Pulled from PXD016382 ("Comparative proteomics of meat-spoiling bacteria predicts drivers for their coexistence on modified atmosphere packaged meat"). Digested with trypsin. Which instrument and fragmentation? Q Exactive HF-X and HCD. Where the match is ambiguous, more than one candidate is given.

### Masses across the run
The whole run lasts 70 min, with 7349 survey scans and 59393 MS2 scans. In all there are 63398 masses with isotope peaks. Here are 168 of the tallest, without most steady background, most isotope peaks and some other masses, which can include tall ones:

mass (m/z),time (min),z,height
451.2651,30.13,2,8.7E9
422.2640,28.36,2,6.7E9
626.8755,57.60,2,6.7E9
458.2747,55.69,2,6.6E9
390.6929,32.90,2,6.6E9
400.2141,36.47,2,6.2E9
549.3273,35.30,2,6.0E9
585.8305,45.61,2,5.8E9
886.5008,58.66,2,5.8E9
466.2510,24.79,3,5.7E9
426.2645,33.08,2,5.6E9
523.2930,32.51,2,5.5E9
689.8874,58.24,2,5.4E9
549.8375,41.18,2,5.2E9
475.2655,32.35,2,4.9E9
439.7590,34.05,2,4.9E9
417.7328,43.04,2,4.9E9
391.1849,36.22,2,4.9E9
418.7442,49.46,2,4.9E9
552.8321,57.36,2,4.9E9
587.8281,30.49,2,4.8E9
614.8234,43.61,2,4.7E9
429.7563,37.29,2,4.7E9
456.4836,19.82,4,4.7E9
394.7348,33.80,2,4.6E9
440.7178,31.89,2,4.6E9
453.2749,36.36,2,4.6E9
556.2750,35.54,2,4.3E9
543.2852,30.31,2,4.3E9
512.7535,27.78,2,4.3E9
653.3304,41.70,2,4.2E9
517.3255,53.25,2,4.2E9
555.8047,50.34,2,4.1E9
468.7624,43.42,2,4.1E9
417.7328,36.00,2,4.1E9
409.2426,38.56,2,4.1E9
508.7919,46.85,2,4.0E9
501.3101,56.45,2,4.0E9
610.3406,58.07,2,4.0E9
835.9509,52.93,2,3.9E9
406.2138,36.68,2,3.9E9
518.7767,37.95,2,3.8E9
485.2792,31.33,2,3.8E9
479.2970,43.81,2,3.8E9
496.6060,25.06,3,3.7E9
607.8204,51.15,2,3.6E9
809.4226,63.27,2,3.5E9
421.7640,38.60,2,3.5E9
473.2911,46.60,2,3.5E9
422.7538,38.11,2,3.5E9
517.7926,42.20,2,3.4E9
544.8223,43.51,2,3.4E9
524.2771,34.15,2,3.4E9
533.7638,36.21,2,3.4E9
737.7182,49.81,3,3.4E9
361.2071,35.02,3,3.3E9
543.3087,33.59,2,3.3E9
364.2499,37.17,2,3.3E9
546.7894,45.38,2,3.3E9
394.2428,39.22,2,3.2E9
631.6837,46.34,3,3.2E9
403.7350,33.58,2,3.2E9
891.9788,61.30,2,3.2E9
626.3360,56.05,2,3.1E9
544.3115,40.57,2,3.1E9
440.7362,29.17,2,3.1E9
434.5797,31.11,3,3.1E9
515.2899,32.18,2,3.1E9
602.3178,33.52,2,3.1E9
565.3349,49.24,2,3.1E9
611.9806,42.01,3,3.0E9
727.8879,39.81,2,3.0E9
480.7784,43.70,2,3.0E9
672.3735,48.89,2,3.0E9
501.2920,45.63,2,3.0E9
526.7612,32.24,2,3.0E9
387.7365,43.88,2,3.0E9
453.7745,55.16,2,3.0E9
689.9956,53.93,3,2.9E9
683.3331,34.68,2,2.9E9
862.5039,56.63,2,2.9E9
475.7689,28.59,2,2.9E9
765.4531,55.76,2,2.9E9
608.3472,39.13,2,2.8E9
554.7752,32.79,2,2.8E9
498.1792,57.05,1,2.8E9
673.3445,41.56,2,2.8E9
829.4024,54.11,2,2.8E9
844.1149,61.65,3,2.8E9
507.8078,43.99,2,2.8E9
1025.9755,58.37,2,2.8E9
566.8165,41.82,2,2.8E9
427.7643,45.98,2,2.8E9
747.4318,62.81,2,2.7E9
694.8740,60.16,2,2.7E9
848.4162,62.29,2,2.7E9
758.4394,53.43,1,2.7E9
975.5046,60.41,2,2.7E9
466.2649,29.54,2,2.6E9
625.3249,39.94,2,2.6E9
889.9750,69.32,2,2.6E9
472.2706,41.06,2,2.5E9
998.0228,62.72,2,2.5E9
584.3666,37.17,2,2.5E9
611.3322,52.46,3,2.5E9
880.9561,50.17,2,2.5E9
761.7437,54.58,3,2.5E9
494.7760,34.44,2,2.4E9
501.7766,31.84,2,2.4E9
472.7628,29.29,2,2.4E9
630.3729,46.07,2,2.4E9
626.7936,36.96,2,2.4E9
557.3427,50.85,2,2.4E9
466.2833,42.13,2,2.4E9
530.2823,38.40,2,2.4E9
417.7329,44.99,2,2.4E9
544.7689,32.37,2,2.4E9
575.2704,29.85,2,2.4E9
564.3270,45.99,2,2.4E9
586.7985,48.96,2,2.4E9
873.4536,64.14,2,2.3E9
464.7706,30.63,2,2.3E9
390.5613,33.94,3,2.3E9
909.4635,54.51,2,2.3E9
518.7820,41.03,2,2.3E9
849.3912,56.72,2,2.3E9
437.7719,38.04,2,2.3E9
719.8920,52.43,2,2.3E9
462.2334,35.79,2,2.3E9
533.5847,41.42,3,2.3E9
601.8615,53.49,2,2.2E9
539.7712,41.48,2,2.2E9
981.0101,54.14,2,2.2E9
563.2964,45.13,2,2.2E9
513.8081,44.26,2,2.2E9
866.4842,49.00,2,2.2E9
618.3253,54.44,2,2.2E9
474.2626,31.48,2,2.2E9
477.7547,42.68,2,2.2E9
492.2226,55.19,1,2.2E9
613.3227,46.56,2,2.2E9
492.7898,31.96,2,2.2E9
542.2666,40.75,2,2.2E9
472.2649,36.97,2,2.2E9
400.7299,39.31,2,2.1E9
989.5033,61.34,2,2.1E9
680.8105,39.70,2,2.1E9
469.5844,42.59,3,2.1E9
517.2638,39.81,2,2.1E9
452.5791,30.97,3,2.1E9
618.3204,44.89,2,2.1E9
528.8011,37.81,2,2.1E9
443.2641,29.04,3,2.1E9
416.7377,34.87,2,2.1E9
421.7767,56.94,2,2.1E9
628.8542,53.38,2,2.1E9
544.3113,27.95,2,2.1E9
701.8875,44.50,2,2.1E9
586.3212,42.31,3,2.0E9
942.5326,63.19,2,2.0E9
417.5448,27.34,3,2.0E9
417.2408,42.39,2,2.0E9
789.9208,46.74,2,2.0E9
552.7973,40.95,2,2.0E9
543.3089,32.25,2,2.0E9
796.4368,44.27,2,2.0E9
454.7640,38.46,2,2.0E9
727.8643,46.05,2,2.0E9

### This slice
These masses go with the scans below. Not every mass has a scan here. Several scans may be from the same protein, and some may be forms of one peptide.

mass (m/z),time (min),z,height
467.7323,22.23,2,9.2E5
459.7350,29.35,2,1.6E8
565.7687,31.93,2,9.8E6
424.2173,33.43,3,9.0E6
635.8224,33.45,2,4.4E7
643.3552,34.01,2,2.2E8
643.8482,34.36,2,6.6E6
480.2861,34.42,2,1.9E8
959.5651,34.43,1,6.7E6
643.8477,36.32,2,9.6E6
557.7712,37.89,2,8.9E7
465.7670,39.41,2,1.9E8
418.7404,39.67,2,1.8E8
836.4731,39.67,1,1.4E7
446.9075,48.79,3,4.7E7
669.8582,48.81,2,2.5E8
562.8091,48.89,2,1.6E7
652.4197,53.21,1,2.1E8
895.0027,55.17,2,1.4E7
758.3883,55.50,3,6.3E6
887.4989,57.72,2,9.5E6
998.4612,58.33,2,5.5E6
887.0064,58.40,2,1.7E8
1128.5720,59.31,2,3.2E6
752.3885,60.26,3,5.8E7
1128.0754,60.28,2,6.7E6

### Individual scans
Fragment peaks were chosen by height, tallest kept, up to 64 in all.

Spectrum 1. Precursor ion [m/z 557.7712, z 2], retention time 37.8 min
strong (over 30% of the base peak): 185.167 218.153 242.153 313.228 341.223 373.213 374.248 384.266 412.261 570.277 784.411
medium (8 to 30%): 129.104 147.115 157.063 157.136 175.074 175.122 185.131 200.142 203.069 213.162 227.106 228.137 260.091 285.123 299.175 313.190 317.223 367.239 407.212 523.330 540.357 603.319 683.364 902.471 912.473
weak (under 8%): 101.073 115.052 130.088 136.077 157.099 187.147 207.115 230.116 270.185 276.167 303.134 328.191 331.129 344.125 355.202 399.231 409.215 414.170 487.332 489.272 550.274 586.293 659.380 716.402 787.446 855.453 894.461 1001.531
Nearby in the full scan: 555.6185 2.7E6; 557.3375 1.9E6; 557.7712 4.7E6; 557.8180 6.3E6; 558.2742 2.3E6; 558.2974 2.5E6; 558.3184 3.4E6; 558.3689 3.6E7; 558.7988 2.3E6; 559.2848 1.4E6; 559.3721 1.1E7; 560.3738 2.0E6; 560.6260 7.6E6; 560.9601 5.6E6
Best match: SDGATLYMTR, 0.99
From: Arginine--tRNA ligase (argS, A0A9Q3T0F8)
Interpreted peaks: immonium Y (136.077), a2 (175.074), y1 (175.122), b2 (203.069), internal GAT (230.116), b3 (260.091), y2 (276.167), a4 (303.134), b4 (331.129), y3 (407.212), b5-H2O (414.170), y4 (570.277), y5 (683.364), y6 (784.411), y7 (855.453), y8-H2O (894.461), y8 (912.473)

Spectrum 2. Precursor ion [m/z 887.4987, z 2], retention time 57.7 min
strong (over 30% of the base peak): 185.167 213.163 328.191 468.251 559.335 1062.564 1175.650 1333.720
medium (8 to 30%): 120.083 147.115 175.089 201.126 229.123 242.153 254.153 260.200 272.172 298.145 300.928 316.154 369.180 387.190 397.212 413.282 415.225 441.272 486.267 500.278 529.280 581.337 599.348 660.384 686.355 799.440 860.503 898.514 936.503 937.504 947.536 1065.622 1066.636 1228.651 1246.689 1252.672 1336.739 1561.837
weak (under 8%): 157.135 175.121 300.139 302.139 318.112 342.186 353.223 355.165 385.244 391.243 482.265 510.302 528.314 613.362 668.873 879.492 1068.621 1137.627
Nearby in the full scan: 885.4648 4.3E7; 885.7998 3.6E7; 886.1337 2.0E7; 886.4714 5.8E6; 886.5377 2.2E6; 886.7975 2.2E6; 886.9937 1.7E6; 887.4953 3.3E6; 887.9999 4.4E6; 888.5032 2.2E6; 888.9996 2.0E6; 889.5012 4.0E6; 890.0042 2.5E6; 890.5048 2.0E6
Best match: IVDLSAIN[Deamidated]SSLTPAMIK, 0.99
From: Arginine--tRNA ligase (argS, A0A9Q3T0F8)
Interpreted peaks: y1 (147.115), a2 (185.167), internal LS (201.126), b2 (213.163), internal DL (229.123), y2 (260.200), internal DLS-H2O (298.145), internal PAM (300.139), internal DLS (316.154), b3 (328.191), internal DLSA (387.190), y3 (391.243), a4 (413.282), internal VDLS (415.225), b4 (441.272), b5-H2O (510.302), b5 (528.314), y5 (559.335), b6-H2O (581.337), b6 (599.348), y6 (660.384), y8 (860.503), y9 (947.536), y10 (1062.564), y11 (1175.650), y12 (1246.689), y13 (1333.720), y15 (1561.837)

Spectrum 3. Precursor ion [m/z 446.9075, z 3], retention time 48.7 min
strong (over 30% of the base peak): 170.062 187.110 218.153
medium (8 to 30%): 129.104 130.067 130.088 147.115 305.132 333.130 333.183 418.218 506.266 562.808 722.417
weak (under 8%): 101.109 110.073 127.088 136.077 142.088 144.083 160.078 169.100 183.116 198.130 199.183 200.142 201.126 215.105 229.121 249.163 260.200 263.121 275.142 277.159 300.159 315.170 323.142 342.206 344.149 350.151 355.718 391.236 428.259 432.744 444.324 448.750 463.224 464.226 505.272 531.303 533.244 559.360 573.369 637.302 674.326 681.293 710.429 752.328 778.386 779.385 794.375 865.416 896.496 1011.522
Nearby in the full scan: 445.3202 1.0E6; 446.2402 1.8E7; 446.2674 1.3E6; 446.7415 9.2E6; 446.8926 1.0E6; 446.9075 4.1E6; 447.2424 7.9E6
Best match: DVLDDAHELALK, 0.99
From: Arginine--tRNA ligase (argS, A0A9Q3T0F8)
Interpreted peaks: immonium K (101.109), immonium H (110.073), y1-H2O (129.104), y1-NH3 (130.088), y1 (147.115), a2 (187.110), b2 (215.105), y2 (260.200), internal LDD (344.149), y6^2+ (355.718), y7^2+ (391.236), y4 (444.324), y8^2+ (448.750), y9^2+ (506.266), y10^2+ (562.808), y5 (573.369), y6 (710.429), y8 (896.496), y9 (1011.522)

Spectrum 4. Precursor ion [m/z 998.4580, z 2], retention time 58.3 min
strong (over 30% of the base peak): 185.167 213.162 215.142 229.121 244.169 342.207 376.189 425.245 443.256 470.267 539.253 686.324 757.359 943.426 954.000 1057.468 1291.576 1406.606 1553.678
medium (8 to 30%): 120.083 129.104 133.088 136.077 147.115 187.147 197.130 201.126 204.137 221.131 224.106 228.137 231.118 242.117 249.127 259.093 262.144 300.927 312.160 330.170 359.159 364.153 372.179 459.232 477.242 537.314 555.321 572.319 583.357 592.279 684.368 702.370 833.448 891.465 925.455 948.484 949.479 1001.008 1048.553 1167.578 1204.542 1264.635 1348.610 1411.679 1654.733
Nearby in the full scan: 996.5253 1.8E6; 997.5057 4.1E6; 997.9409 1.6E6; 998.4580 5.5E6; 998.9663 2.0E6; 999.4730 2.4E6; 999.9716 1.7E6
Best match: LDITFDSFNGEAFYNDK, 0.90
From: Arginine--tRNA ligase (argS, A0A9Q3T0F8)
Interpreted peaks: immonium F (120.083), y1-H2O (129.104), immonium Y (136.077), y1 (147.115), internal IT-CO (187.147), internal IT-H2O (197.130), a2 (201.126), internal IT (215.142), internal TF-CO (221.131), b2 (229.121), internal TF-H2O (231.118), internal TF (249.127), y2 (262.144), internal DIT-H2O (312.160), internal DIT (330.170), b3 (342.207), y3-NH3 (359.159), internal TFD (364.153), y3 (376.189), b4-H2O (425.245), b4 (443.256), internal DITF (477.242), y4 (539.253), b5-H2O (572.319), y5 (686.324), y6 (757.359), y8 (943.426), y9 (1057.468), y10 (1204.542), y11 (1291.576), y12 (1406.606), y13 (1553.678), y14 (1654.733)
Another precursor seems to contribute: VIEELM[Oxidation]DTVDSYIPEPK, charge 2, m/z 997.50; its peaks: b2 (213.162), y2 (244.169), y4 (470.267), y5 (583.357), y7 (833.448), y8 (948.484)

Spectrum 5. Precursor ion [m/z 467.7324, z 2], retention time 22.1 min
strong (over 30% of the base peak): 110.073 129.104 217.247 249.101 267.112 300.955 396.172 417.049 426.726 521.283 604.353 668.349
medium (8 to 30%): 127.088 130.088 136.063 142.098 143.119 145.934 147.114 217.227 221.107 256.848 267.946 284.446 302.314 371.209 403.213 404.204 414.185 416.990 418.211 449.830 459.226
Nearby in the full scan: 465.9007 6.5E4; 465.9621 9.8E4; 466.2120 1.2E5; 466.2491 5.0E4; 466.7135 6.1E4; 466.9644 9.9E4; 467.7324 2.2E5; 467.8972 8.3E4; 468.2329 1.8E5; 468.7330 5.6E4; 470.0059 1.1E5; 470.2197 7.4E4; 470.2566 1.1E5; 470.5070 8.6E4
Best match: EHFVQM[Oxidation]K, 0.90
From: Arginine--tRNA ligase (argS, A0A9Q3T0F8)
Interpreted peaks: immonium H (110.073), y1-H2O (129.104), y1-NH3 (130.088), y1 (147.114), b2-H2O (249.101), b2 (267.112), y6-CH4SO^2+ (371.209), b3-H2O (396.172), y6^2+ (403.213), y3-H2O (404.204), b3 (414.185), y4 (521.283), y5-CH4SO (604.353), y5 (668.349)

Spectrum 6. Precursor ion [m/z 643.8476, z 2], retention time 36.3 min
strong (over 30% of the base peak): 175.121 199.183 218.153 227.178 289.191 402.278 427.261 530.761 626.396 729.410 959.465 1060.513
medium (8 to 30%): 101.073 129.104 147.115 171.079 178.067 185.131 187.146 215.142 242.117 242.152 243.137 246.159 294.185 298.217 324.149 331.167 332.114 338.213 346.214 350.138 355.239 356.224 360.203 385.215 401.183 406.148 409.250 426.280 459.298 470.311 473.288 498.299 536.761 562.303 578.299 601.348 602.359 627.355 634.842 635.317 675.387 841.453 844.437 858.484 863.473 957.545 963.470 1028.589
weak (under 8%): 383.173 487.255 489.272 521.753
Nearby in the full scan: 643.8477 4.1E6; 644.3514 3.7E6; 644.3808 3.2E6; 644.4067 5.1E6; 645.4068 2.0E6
Best match: ILTN[Deamidated]DQQLNAR, 0.99
From: Arginine--tRNA ligase (argS, A0A9Q3T0F8)
Interpreted peaks: immonium Q (101.073), y1 (175.121), internal LT-CO (187.146), a2 (199.183), internal LT (215.142), b2 (227.178), internal QL (242.152), y2 (246.159), internal TN[Deamidated]D (332.114), y3 (360.203), y4 (473.288), y9-H2O^2+ (521.753), y9^2+ (530.761), y10-H2O^2+ (578.299), y5 (601.348), prec-H2O^2+ (634.842), y6 (729.410), y7 (844.437), y8 (959.465), y9 (1060.513)

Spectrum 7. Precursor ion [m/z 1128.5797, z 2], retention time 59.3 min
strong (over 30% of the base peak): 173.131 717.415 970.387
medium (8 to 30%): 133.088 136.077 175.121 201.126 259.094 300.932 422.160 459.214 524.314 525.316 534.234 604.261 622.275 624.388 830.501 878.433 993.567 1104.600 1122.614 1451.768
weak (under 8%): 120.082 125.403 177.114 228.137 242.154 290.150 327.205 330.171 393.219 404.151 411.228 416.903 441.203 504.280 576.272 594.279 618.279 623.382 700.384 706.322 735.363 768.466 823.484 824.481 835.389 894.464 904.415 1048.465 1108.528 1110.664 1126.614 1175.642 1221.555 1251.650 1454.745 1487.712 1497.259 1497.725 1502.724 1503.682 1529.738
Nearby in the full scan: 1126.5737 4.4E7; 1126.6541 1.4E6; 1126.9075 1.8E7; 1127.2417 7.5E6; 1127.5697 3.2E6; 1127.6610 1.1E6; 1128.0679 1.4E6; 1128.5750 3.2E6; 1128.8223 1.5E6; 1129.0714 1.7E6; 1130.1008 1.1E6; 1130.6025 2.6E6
Best match: NIVAEQVGAGAVVFHDLMN[Deamidated]DR, 0.45
From: Arginine--tRNA ligase (argS, A0A9Q3T0F8), if the peptide is right
Interpreted peaks: immonium F (120.082), y1 (175.121), b2 (228.137), y2 (290.150), b3 (327.205), y8 (1048.465), y14 (1502.724)

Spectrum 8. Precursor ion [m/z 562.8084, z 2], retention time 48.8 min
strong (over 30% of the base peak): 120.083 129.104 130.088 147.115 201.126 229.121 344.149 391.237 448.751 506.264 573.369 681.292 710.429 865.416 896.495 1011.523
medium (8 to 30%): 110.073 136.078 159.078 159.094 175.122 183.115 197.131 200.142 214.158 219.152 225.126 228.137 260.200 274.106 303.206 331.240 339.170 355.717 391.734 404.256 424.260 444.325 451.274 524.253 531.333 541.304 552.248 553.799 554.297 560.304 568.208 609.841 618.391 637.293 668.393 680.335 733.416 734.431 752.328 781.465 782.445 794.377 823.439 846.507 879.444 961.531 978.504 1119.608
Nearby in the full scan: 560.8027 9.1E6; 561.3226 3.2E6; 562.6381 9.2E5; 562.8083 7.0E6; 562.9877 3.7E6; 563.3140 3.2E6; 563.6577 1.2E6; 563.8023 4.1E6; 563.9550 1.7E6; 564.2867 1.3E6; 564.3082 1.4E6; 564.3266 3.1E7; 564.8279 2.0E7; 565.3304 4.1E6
Relative to scan 3, the neutral mass is about 214.10 Da lighter. Shared peaks include scan 3's y5, y6, y6^2+, y7^2+, y8, y8^2+, y9 and y9^2+.
Best match: LDDAHELALK, 0.99
From: Arginine--tRNA ligase (argS, A0A9Q3T0F8)
Interpreted peaks: immonium H (110.073), y1-H2O (129.104), y1-NH3 (130.088), y1 (147.115), a2 (201.126), b2 (229.121), y2 (260.200), y3 (331.240), b3 (344.149), y6^2+ (355.717), y7^2+ (391.237), y4 (444.325), y8^2+ (448.751), y9^2+ (506.264), a5 (524.253), b5 (552.248), prec-H2O^2+ (553.799), prec-NH3^2+ (554.297), y5 (573.369), b6 (681.292), y6 (710.429), y7 (781.465), b7 (794.377), b8 (865.416), y8 (896.495), b9 (978.504), y9 (1011.523)

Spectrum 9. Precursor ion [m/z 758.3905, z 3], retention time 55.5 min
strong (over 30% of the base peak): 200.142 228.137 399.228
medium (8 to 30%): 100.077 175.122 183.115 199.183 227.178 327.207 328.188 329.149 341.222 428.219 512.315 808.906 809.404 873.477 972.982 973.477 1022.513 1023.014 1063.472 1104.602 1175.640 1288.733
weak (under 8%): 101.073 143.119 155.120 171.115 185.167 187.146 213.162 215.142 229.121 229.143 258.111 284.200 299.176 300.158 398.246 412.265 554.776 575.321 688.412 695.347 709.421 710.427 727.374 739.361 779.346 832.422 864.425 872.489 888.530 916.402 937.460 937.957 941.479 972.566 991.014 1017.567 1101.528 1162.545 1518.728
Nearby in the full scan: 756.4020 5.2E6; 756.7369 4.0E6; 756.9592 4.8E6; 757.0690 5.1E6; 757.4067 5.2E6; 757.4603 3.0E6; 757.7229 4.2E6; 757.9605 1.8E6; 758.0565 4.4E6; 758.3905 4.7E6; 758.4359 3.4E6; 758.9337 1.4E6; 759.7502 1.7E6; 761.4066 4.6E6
Best match: NIVAEQVGAGAVVFHDLM[Oxidation]NDR picked at isotope +2, 0.90
From: Arginine--tRNA ligase (argS, A0A9Q3T0F8)
Interpreted peaks: immonium Q (101.073), y1 (175.122), a2 (200.142), b2 (228.137), internal IVA (284.200), internal AGAV (299.176), internal VAE (300.158), b3 (327.207), internal AEQ (329.149), b4 (398.246), internal VAEQ (428.219), y12^2+ (695.347), y6 (779.346), y15^2+ (808.906), y15^2+ 13C (809.404), y16-NH3^2+ (864.425), y7 (916.402), y17^2+ (937.460), y17^2+ 13C (937.957), y18^2+ (972.982), y18^2+ 13C (973.477), y19^2+ (1022.513), y19^2+ 13C (1023.014), y8 (1063.472), y9 (1162.545)

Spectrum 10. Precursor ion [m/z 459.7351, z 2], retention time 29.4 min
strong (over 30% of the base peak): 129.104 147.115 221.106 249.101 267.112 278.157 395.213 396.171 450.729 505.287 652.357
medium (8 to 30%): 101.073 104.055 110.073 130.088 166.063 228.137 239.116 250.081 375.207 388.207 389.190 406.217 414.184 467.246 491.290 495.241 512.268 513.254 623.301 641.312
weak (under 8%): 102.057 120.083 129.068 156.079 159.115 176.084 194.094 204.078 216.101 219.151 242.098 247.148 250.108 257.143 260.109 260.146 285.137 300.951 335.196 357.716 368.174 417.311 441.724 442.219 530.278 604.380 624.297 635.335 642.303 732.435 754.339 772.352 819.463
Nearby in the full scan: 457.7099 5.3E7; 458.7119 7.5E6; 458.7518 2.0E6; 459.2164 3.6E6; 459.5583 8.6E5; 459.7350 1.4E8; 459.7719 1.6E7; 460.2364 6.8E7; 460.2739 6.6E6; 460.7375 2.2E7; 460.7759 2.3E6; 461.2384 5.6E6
Relative to scan 5, this peptide measures about 15.99 Da lighter. Recurring here: scan 5's b2, b3 and y1. Shifted by that mass, divided by the ion's charge: that scan's y4 to 505.287, y5 to 652.357, y6^2+ to 395.213.
Best match: EHFVQMK, 0.99
From: Arginine--tRNA ligase (argS, A0A9Q3T0F8)
Interpreted peaks: immonium Q (101.073), a1 (102.057), immonium M (104.055), immonium H (110.073), immonium F (120.083), y1-H2O (129.104), y1-NH3 (130.088), y1 (147.115), internal FV-CO (219.151), internal VQ (228.137), a2 (239.116), internal FV (247.148), b2-H2O (249.101), internal HF-CO (257.143), internal QM (260.109), y2-H2O (260.146), b2 (267.112), y2 (278.157), internal HF (285.137), internal FVQ (375.207), y3-H2O (388.207), y3-NH3 (389.190), y6^2+ (395.213), b3-H2O (396.171), y3 (406.217), b3 (414.184), prec-H2O^2+ (450.729), b4-H2O (495.241), y4 (505.287), internal HFVQ (512.268), b4 (513.254), b5-H2O (623.301), y5-NH3 (635.335), b5 (641.312), y5 (652.357), b6-H2O (754.339), b6 (772.352)

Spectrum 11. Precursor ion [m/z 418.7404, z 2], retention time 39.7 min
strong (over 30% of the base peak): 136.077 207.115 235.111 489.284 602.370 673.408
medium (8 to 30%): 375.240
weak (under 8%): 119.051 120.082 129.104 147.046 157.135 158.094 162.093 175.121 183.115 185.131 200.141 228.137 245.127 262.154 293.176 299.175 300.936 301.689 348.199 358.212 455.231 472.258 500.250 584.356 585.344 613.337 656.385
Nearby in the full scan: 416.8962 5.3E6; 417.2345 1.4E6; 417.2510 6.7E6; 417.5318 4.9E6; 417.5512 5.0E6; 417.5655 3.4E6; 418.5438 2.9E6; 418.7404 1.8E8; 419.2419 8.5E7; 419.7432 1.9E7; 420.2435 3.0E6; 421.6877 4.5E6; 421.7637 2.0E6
Best match: YALNLSR, 0.99
From: Arginine--tRNA ligase (argS, A0A9Q3T0F8)
Interpreted peaks: immonium Y (136.077), internal AL-CO (157.135), y1-NH3 (158.094), y1 (175.121), internal AL (185.131), internal LN-CO (200.141), a2 (207.115), internal LN (228.137), b2 (235.111), y2-NH3 (245.127), y2 (262.154), y5-NH3^2+ (293.176), internal ALN (299.175), y5^2+ (301.689), b3 (348.199), y3-NH3 (358.212), y3 (375.240), y4-NH3 (472.258), y4 (489.284), y5-H2O (584.356), y5-NH3 (585.344), y5 (602.370), y6-NH3 (656.385), y6 (673.408)

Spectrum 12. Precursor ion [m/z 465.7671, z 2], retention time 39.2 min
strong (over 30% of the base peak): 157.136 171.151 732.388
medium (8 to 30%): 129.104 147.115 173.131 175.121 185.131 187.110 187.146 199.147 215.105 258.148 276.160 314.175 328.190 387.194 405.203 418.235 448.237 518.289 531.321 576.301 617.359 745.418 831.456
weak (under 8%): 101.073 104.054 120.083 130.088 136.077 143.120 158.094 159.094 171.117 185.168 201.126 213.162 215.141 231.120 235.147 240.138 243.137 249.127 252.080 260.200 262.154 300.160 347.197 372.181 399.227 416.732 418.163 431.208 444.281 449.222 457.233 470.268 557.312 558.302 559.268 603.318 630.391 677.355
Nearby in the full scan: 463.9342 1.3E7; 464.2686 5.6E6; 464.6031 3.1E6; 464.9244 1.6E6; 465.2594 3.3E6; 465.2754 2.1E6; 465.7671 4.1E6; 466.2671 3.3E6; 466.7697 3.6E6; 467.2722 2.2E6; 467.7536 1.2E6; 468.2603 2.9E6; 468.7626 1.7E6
Best match: VVDVLEEK, 0.99
From: Arginine--tRNA ligase (argS, A0A9Q3T0F8)
Interpreted peaks: y1-H2O (129.104), y1-NH3 (130.088), y1 (147.115), a2 (171.151), internal VL-CO (185.168), internal VD-CO (187.110), b2 (199.147), internal VL (213.162), internal VD (215.105), internal LE-CO (215.141), internal LE (243.137), y2-H2O (258.148), y2 (276.160), b3 (314.175), internal DVL (328.190), internal LEE (372.181), y3-H2O (387.194), y3 (405.203), internal DVLE (457.233), y4 (518.289), y5 (617.359), y6 (732.388), y7 (831.456)
Another precursor seems to contribute: AIDVIAAEK, charge 2, m/z 465.28; its peaks: b2 (185.131), b3 (300.160), y3 (347.197), b4 (399.227), y4 (418.235), y5 (531.321), y6 (630.391), y7 (745.418)

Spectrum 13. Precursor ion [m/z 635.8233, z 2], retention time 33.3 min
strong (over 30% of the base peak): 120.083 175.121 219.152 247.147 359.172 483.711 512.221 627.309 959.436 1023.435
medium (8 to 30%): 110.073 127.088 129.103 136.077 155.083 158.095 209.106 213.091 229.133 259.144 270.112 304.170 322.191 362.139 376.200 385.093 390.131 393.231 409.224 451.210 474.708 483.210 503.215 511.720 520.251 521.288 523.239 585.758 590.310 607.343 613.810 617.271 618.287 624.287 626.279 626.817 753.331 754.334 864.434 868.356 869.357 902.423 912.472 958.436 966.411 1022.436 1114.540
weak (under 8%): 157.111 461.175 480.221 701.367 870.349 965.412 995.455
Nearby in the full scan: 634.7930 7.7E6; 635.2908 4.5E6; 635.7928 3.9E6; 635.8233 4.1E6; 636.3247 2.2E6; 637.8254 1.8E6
Compared with scan 1, the neutral mass is about 156.10 Da heavier. The peaks in common include that scan's y1 and y8. Moved by the same mass: that scan's b2 to 359.172 (b3 here).
Best match: RSDGATLYMTR, 0.99
From: Arginine--tRNA ligase (argS, A0A9Q3T0F8)
Interpreted peaks: immonium Y (136.077), y1-H2O (157.111), y1-NH3 (158.095), y1 (175.121), y2-NH3 (259.144), b3 (359.172), prec-H2O^2+ (626.817), prec-NH3^2+ (627.309), b7 (701.367), b8 (864.434), y8 (912.472), y10 (1114.540)
Another precursor seems to contribute: VFGPDETM[Oxidation]SNR, charge 2, m/z 634.79; its peaks: b2 (247.147), b3 (304.170), y3 (376.200), y4 (523.239), y5 (624.287), y6 (753.331), y7 (868.356), y8 (965.412), y9 (1022.436)

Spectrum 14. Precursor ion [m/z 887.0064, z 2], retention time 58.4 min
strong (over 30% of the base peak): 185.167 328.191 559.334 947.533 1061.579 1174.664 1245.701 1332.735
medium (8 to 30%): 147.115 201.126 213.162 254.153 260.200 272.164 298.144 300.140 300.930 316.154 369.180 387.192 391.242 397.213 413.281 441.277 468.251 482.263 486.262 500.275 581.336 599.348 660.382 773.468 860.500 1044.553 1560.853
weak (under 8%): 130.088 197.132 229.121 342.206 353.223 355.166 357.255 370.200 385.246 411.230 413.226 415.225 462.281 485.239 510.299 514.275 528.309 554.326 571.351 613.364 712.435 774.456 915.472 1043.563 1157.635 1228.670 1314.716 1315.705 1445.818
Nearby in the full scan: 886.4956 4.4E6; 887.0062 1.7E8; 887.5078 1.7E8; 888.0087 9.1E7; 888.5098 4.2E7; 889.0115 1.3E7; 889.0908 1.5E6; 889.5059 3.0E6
Compared with scan 2, this peptide measures about 0.98 Da lighter. The peaks in common include that scan's b6, y1, y2, y3, y5, y6, y8 and y9. Shifted by that mass: scan 2's y10 to 1061.579, y11 to 1174.664, y12 to 1245.701, y13 to 1332.735, y15 to 1560.853.
Best match: IVDLSAINSSLTPAMIK, 0.99
From: Arginine--tRNA ligase (argS, A0A9Q3T0F8)
Interpreted peaks: y1-NH3 (130.088), y1 (147.115), a2 (185.167), internal LS (201.126), b2 (213.162), internal DL (229.121), internal LSA-H2O (254.153), y2 (260.200), internal LSA (272.164), internal DLS-H2O (298.144), internal PAM (300.140), internal DLS (316.154), b3 (328.191), internal DLSA (387.192), y3 (391.242), internal PAMI (413.226), a4 (413.281), internal VDLS (415.225), b4 (441.277), y4 (462.281), b5-H2O (510.299), b5 (528.309), y5 (559.334), a6 (571.351), b6-H2O (581.336), b6 (599.348), y6 (660.382), b7 (712.435), y7 (773.468), y8 (860.500), y9 (947.533), y10-H2O (1043.563), y10-NH3 (1044.553), y10 (1061.579), y11-NH3 (1157.635), y11 (1174.664), y12-NH3 (1228.670), y12 (1245.701), y13-H2O (1314.716), y13-NH3 (1315.705), y13 (1332.735), y14 (1445.818), y15 (1560.853)

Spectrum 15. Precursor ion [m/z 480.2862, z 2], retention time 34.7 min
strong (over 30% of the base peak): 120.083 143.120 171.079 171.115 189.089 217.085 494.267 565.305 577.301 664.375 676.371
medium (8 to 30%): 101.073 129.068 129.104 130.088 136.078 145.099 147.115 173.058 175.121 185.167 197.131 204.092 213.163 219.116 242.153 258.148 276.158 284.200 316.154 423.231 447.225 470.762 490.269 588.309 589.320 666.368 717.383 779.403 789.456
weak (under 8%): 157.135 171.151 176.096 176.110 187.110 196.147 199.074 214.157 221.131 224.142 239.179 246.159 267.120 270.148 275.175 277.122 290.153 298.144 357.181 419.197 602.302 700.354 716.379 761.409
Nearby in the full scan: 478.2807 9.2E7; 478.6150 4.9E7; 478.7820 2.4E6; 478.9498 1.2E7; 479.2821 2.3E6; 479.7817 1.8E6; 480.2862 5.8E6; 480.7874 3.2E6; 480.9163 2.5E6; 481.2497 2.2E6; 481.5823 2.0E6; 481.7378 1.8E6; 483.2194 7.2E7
Best match: GLLVSSQGAK, 0.99
From: Arginine--tRNA ligase (argS, A0A9Q3T0F8)
Interpreted peaks: immonium Q (101.073), y1-H2O (129.104), y1-NH3 (130.088), a2 (143.120), y1 (147.115), b2 (171.115), y3-NH3 (258.148), y3 (275.175), b3 (284.200), y5 (490.269), y6 (577.301), y7 (676.371), y8 (789.456)

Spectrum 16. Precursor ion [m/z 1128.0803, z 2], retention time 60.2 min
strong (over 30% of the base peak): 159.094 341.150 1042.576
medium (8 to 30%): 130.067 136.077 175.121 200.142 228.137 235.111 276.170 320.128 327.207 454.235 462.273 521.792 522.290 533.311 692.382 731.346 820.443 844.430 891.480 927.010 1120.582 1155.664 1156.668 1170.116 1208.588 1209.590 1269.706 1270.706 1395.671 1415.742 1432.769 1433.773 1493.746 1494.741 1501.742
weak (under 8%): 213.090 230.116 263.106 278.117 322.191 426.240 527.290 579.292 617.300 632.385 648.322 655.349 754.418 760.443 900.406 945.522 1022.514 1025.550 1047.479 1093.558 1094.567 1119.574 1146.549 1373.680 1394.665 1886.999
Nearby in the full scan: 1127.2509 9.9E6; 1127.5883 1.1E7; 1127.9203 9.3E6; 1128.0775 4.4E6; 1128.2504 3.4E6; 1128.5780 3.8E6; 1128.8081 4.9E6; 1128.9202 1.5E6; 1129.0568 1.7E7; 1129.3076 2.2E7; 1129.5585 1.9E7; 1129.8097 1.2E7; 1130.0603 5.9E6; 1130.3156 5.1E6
Best match: NIVAEQVGAGAVVFHDLMNDR, 0.99
From: Arginine--tRNA ligase (argS, A0A9Q3T0F8)
Interpreted peaks: y1 (175.121), a2 (200.142), b2 (228.137), b3 (327.207), b5 (527.290), y5 (648.322), b6 (655.349), b7 (754.418), y7 (900.406), y8 (1047.479), prec-NH3^2+ (1119.574), y9 (1146.549), y12 (1373.680), y14 (1501.742)

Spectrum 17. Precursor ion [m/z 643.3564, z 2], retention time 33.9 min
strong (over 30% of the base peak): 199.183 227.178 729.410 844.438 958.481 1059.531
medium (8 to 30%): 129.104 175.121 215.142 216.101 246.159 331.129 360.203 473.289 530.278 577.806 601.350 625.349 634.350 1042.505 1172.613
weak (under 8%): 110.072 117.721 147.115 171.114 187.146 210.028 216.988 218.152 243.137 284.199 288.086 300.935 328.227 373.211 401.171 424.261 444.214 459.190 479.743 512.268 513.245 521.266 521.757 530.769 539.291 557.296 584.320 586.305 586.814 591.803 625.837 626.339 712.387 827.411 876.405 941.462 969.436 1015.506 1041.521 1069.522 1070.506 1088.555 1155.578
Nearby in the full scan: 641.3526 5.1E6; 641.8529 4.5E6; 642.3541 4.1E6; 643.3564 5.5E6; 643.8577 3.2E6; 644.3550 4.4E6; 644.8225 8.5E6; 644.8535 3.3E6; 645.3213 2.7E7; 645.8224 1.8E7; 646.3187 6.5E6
Relative to scan 6, this peptide measures about 0.98 Da lighter. The peaks in common include scan 6's b2, y1, y2, y3, y4, y5, y6 and y7. Moved by the same mass: scan 6's y8 to 958.481, y9 to 1059.531.
Best match: ILTNDQQLNAR, 0.99
From: Arginine--tRNA ligase (argS, A0A9Q3T0F8)
Interpreted peaks: y1 (175.121), internal LT-CO (187.146), a2 (199.183), internal LT (215.142), internal TN (216.101), b2 (227.178), y2 (246.159), b3 (328.227), internal TND (331.129), y3 (360.203), b4-H2O (424.261), internal LTND (444.214), internal TNDQ (459.190), y4 (473.289), y8^2+ (479.743), y9-H2O^2+ (521.266), y9-NH3^2+ (521.757), b5-H2O (539.291), b5 (557.296), y10-H2O^2+ (577.806), y5-NH3 (584.320), y10^2+ (586.814), y5 (601.350), prec-H2O^2+ (634.350), y6-NH3 (712.387), y6 (729.410), y7-NH3 (827.411), y7 (844.438), y8-NH3 (941.462), y8 (958.481), y9-H2O (1041.521), y9-NH3 (1042.505), y9 (1059.531), y10 (1172.613)

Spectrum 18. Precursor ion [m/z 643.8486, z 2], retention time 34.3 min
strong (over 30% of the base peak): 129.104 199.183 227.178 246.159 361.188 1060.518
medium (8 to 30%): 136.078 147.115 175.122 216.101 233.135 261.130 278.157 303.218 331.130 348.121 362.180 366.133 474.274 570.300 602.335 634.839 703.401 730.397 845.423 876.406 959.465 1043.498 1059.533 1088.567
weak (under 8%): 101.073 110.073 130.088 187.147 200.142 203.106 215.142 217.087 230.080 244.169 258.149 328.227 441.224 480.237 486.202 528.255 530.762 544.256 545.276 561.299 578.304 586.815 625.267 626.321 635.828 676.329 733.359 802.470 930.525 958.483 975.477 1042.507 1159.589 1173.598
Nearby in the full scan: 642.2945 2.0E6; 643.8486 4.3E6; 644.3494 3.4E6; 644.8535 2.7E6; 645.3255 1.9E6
Same precursor as scan 6, but 2 min earlier. A modification may sit on another residue here, which would move the fragments between the two sites. Recurring here: scan 6's b2, y1, y2, y8, y9 and y9^2+.
Best match: ILTNDQQLN[Deamidated]AR, 0.99
From: Arginine--tRNA ligase (argS, A0A9Q3T0F8)
Interpreted peaks: immonium Q (101.073), y1 (175.122), internal LT-CO (187.147), a2 (199.183), internal LT (215.142), internal TN (216.101), b2 (227.178), internal ND (230.080), y2 (246.159), b3 (328.227), internal TND (331.130), y3 (361.188), y4 (474.274), y8^2+ (480.237), internal NDQQ (486.202), y9^2+ (530.762), y10-H2O^2+ (578.304), y5 (602.335), prec-H2O^2+ (634.839), y6 (730.397), y7 (845.423), y8 (959.465), y9-H2O (1042.507), y9-NH3 (1043.498), y9 (1060.518), y10 (1173.598)

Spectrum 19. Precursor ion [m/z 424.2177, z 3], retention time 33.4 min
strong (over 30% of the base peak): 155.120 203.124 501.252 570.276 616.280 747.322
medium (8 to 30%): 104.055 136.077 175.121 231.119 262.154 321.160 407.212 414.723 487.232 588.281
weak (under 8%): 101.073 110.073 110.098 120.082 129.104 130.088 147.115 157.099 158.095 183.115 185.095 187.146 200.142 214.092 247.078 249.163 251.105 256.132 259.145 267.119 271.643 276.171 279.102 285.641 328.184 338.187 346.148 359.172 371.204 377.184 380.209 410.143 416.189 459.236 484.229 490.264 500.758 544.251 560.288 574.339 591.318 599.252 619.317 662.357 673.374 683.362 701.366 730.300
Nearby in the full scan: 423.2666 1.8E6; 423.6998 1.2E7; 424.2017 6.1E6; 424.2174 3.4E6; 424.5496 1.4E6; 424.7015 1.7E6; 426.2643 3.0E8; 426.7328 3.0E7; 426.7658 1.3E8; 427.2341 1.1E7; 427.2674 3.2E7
Same neutral mass as scan 13, in a different charge state and at about the same time. Recurring here: that scan's b3, b7 and y1.
Best match: RSDGATLYMTR, 0.99
From: Arginine--tRNA ligase (argS, A0A9Q3T0F8)
Interpreted peaks: immonium M (104.055), immonium Y (136.077), y1-NH3 (158.095), y1 (175.121), y2-NH3 (259.145), y2 (276.171), y4^2+ (285.641), b3 (359.172), y3 (407.212), b4 (416.189), a5 (459.236), b5 (487.232), a6 (560.288), y4 (570.276), b6 (588.281), a7 (673.374), y5 (683.362), b7 (701.366)

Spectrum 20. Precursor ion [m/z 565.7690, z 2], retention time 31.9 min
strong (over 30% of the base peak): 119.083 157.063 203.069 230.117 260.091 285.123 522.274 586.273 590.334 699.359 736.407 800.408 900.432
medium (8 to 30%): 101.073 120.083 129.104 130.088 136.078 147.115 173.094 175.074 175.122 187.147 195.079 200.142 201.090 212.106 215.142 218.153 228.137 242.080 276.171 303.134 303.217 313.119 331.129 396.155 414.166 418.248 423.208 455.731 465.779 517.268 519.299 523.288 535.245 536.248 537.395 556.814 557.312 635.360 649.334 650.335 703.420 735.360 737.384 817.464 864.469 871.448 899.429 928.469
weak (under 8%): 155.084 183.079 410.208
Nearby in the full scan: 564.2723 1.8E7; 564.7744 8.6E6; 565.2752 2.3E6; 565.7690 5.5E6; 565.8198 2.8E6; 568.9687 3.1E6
Against scan 1, the neutral mass is about 16.00 Da heavier. Recurring here: that scan's b2, b3, b4, y1 and y2. Shifted by that mass: that scan's y3 to 423.208, y4 to 586.273, y5 to 699.359, y6 to 800.408, y7 to 871.448.
Best match: SDGATLYM[Oxidation]TR, 0.99
From: Arginine--tRNA ligase (argS, A0A9Q3T0F8)
Interpreted peaks: immonium Y (136.078), a2 (175.074), y1 (175.122), b2 (203.069), internal GAT-H2O (212.106), internal GAT (230.117), b3-H2O (242.080), b3 (260.091), y2 (276.171), a4 (303.134), b4-H2O (313.119), b4 (331.129), b5-H2O (414.166), y3 (423.208), y8-H2O^2+ (455.731), y4-CH4SO (522.274), y4 (586.273), y5-CH4SO (635.360), y5 (699.359), y6-CH4SO (736.407), y6 (800.408), y8-CH4SO (864.469), y7 (871.448), y8 (928.469)

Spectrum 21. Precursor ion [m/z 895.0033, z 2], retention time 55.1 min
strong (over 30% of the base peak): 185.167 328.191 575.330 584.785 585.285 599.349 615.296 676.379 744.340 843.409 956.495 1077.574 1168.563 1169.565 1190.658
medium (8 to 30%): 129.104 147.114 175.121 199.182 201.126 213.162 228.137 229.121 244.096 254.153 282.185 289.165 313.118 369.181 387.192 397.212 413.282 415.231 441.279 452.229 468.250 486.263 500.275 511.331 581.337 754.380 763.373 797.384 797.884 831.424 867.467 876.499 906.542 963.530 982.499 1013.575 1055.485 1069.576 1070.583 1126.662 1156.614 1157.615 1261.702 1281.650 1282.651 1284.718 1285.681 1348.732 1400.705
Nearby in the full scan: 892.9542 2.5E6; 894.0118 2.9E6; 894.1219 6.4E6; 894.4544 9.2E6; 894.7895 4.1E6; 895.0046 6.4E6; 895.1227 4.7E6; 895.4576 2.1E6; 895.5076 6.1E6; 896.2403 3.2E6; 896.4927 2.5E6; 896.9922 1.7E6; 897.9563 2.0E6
Relative to scan 14, this peptide measures about 15.99 Da heavier. Shared peaks include scan 14's b2, b3, b4, b6 and y1. Moved by the same mass: scan 14's y5 to 575.330, y6 to 676.379, y8 to 876.499, y9 to 963.530, y10 to 1077.574.
Best match: IVDLSAINSSLTPAM[Oxidation]IK, 0.99
From: Arginine--tRNA ligase (argS, A0A9Q3T0F8)
Interpreted peaks: y1-H2O (129.104), y1 (147.114), a2 (185.167), b2 (213.162), b3 (328.191), internal DLSA (387.192), a4 (413.282), b4 (441.279), y5-CH4SO (511.331), y5 (575.330), b6-H2O (581.337), b6 (599.349), y6 (676.379), y8 (876.499), y9 (963.530), y10-CH4SO (1013.575), y10 (1077.574), y11-CH4SO (1126.662), y11 (1190.658), y12 (1261.702), y13 (1348.732)

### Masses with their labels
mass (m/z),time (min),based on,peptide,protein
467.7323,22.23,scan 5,EHFVQM[Oxidation]K,argS
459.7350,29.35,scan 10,EHFVQMK,argS
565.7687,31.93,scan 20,SDGATLYM[Oxidation]TR,argS
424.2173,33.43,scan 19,RSDGATLYMTR,argS
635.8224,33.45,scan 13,RSDGATLYMTR,argS
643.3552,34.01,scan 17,ILTNDQQLNAR,argS
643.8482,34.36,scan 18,ILTNDQQLN[Deamidated]AR,argS
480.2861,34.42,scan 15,GLLVSSQGAK,argS
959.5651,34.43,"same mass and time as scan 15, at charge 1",GLLVSSQGAK,argS
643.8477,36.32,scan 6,ILTN[Deamidated]DQQLNAR,argS
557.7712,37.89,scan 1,SDGATLYMTR,argS
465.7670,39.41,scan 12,VVDVLEEK,argS
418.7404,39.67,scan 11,YALNLSR,argS
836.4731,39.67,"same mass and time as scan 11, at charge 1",YALNLSR,argS
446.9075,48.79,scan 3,DVLDDAHELALK,argS
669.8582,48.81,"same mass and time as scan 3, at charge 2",DVLDDAHELALK,argS
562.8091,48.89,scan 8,LDDAHELALK,argS
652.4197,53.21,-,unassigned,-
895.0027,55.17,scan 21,IVDLSAINSSLTPAM[Oxidation]IK,argS
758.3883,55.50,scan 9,NIVAEQVGAGAVVFHDLM[Oxidation]NDR picked at isotope +2,argS
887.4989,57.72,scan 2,IVDLSAIN[Deamidated]SSLTPAMIK,argS
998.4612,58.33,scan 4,LDITFDSFNGEAFYNDK,argS
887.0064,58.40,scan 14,IVDLSAINSSLTPAMIK,argS
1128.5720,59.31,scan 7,NIVAEQVGAGAVVFHDLMN[Deamidated]DR (only a guess),"argS, if the peptide is right"
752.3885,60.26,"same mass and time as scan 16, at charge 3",NIVAEQVGAGAVVFHDLMNDR,argS
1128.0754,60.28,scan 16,NIVAEQVGAGAVVFHDLMNDR,argS

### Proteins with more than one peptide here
- Scans 1, 2, 3, 4, 5, 6, 8, 9, 10, 11, 12, 13, 14, 15, 16, 17, 18, 19, 20 and 21: 12 peptides of Arginine--tRNA ligase (argS, A0A9Q3T0F8). These scans cover residues 246-262, 266-311, 338-344, 385-396, 409-429, 510-516 and 527-537 of its 563 residues. Scan 7 may belong here too.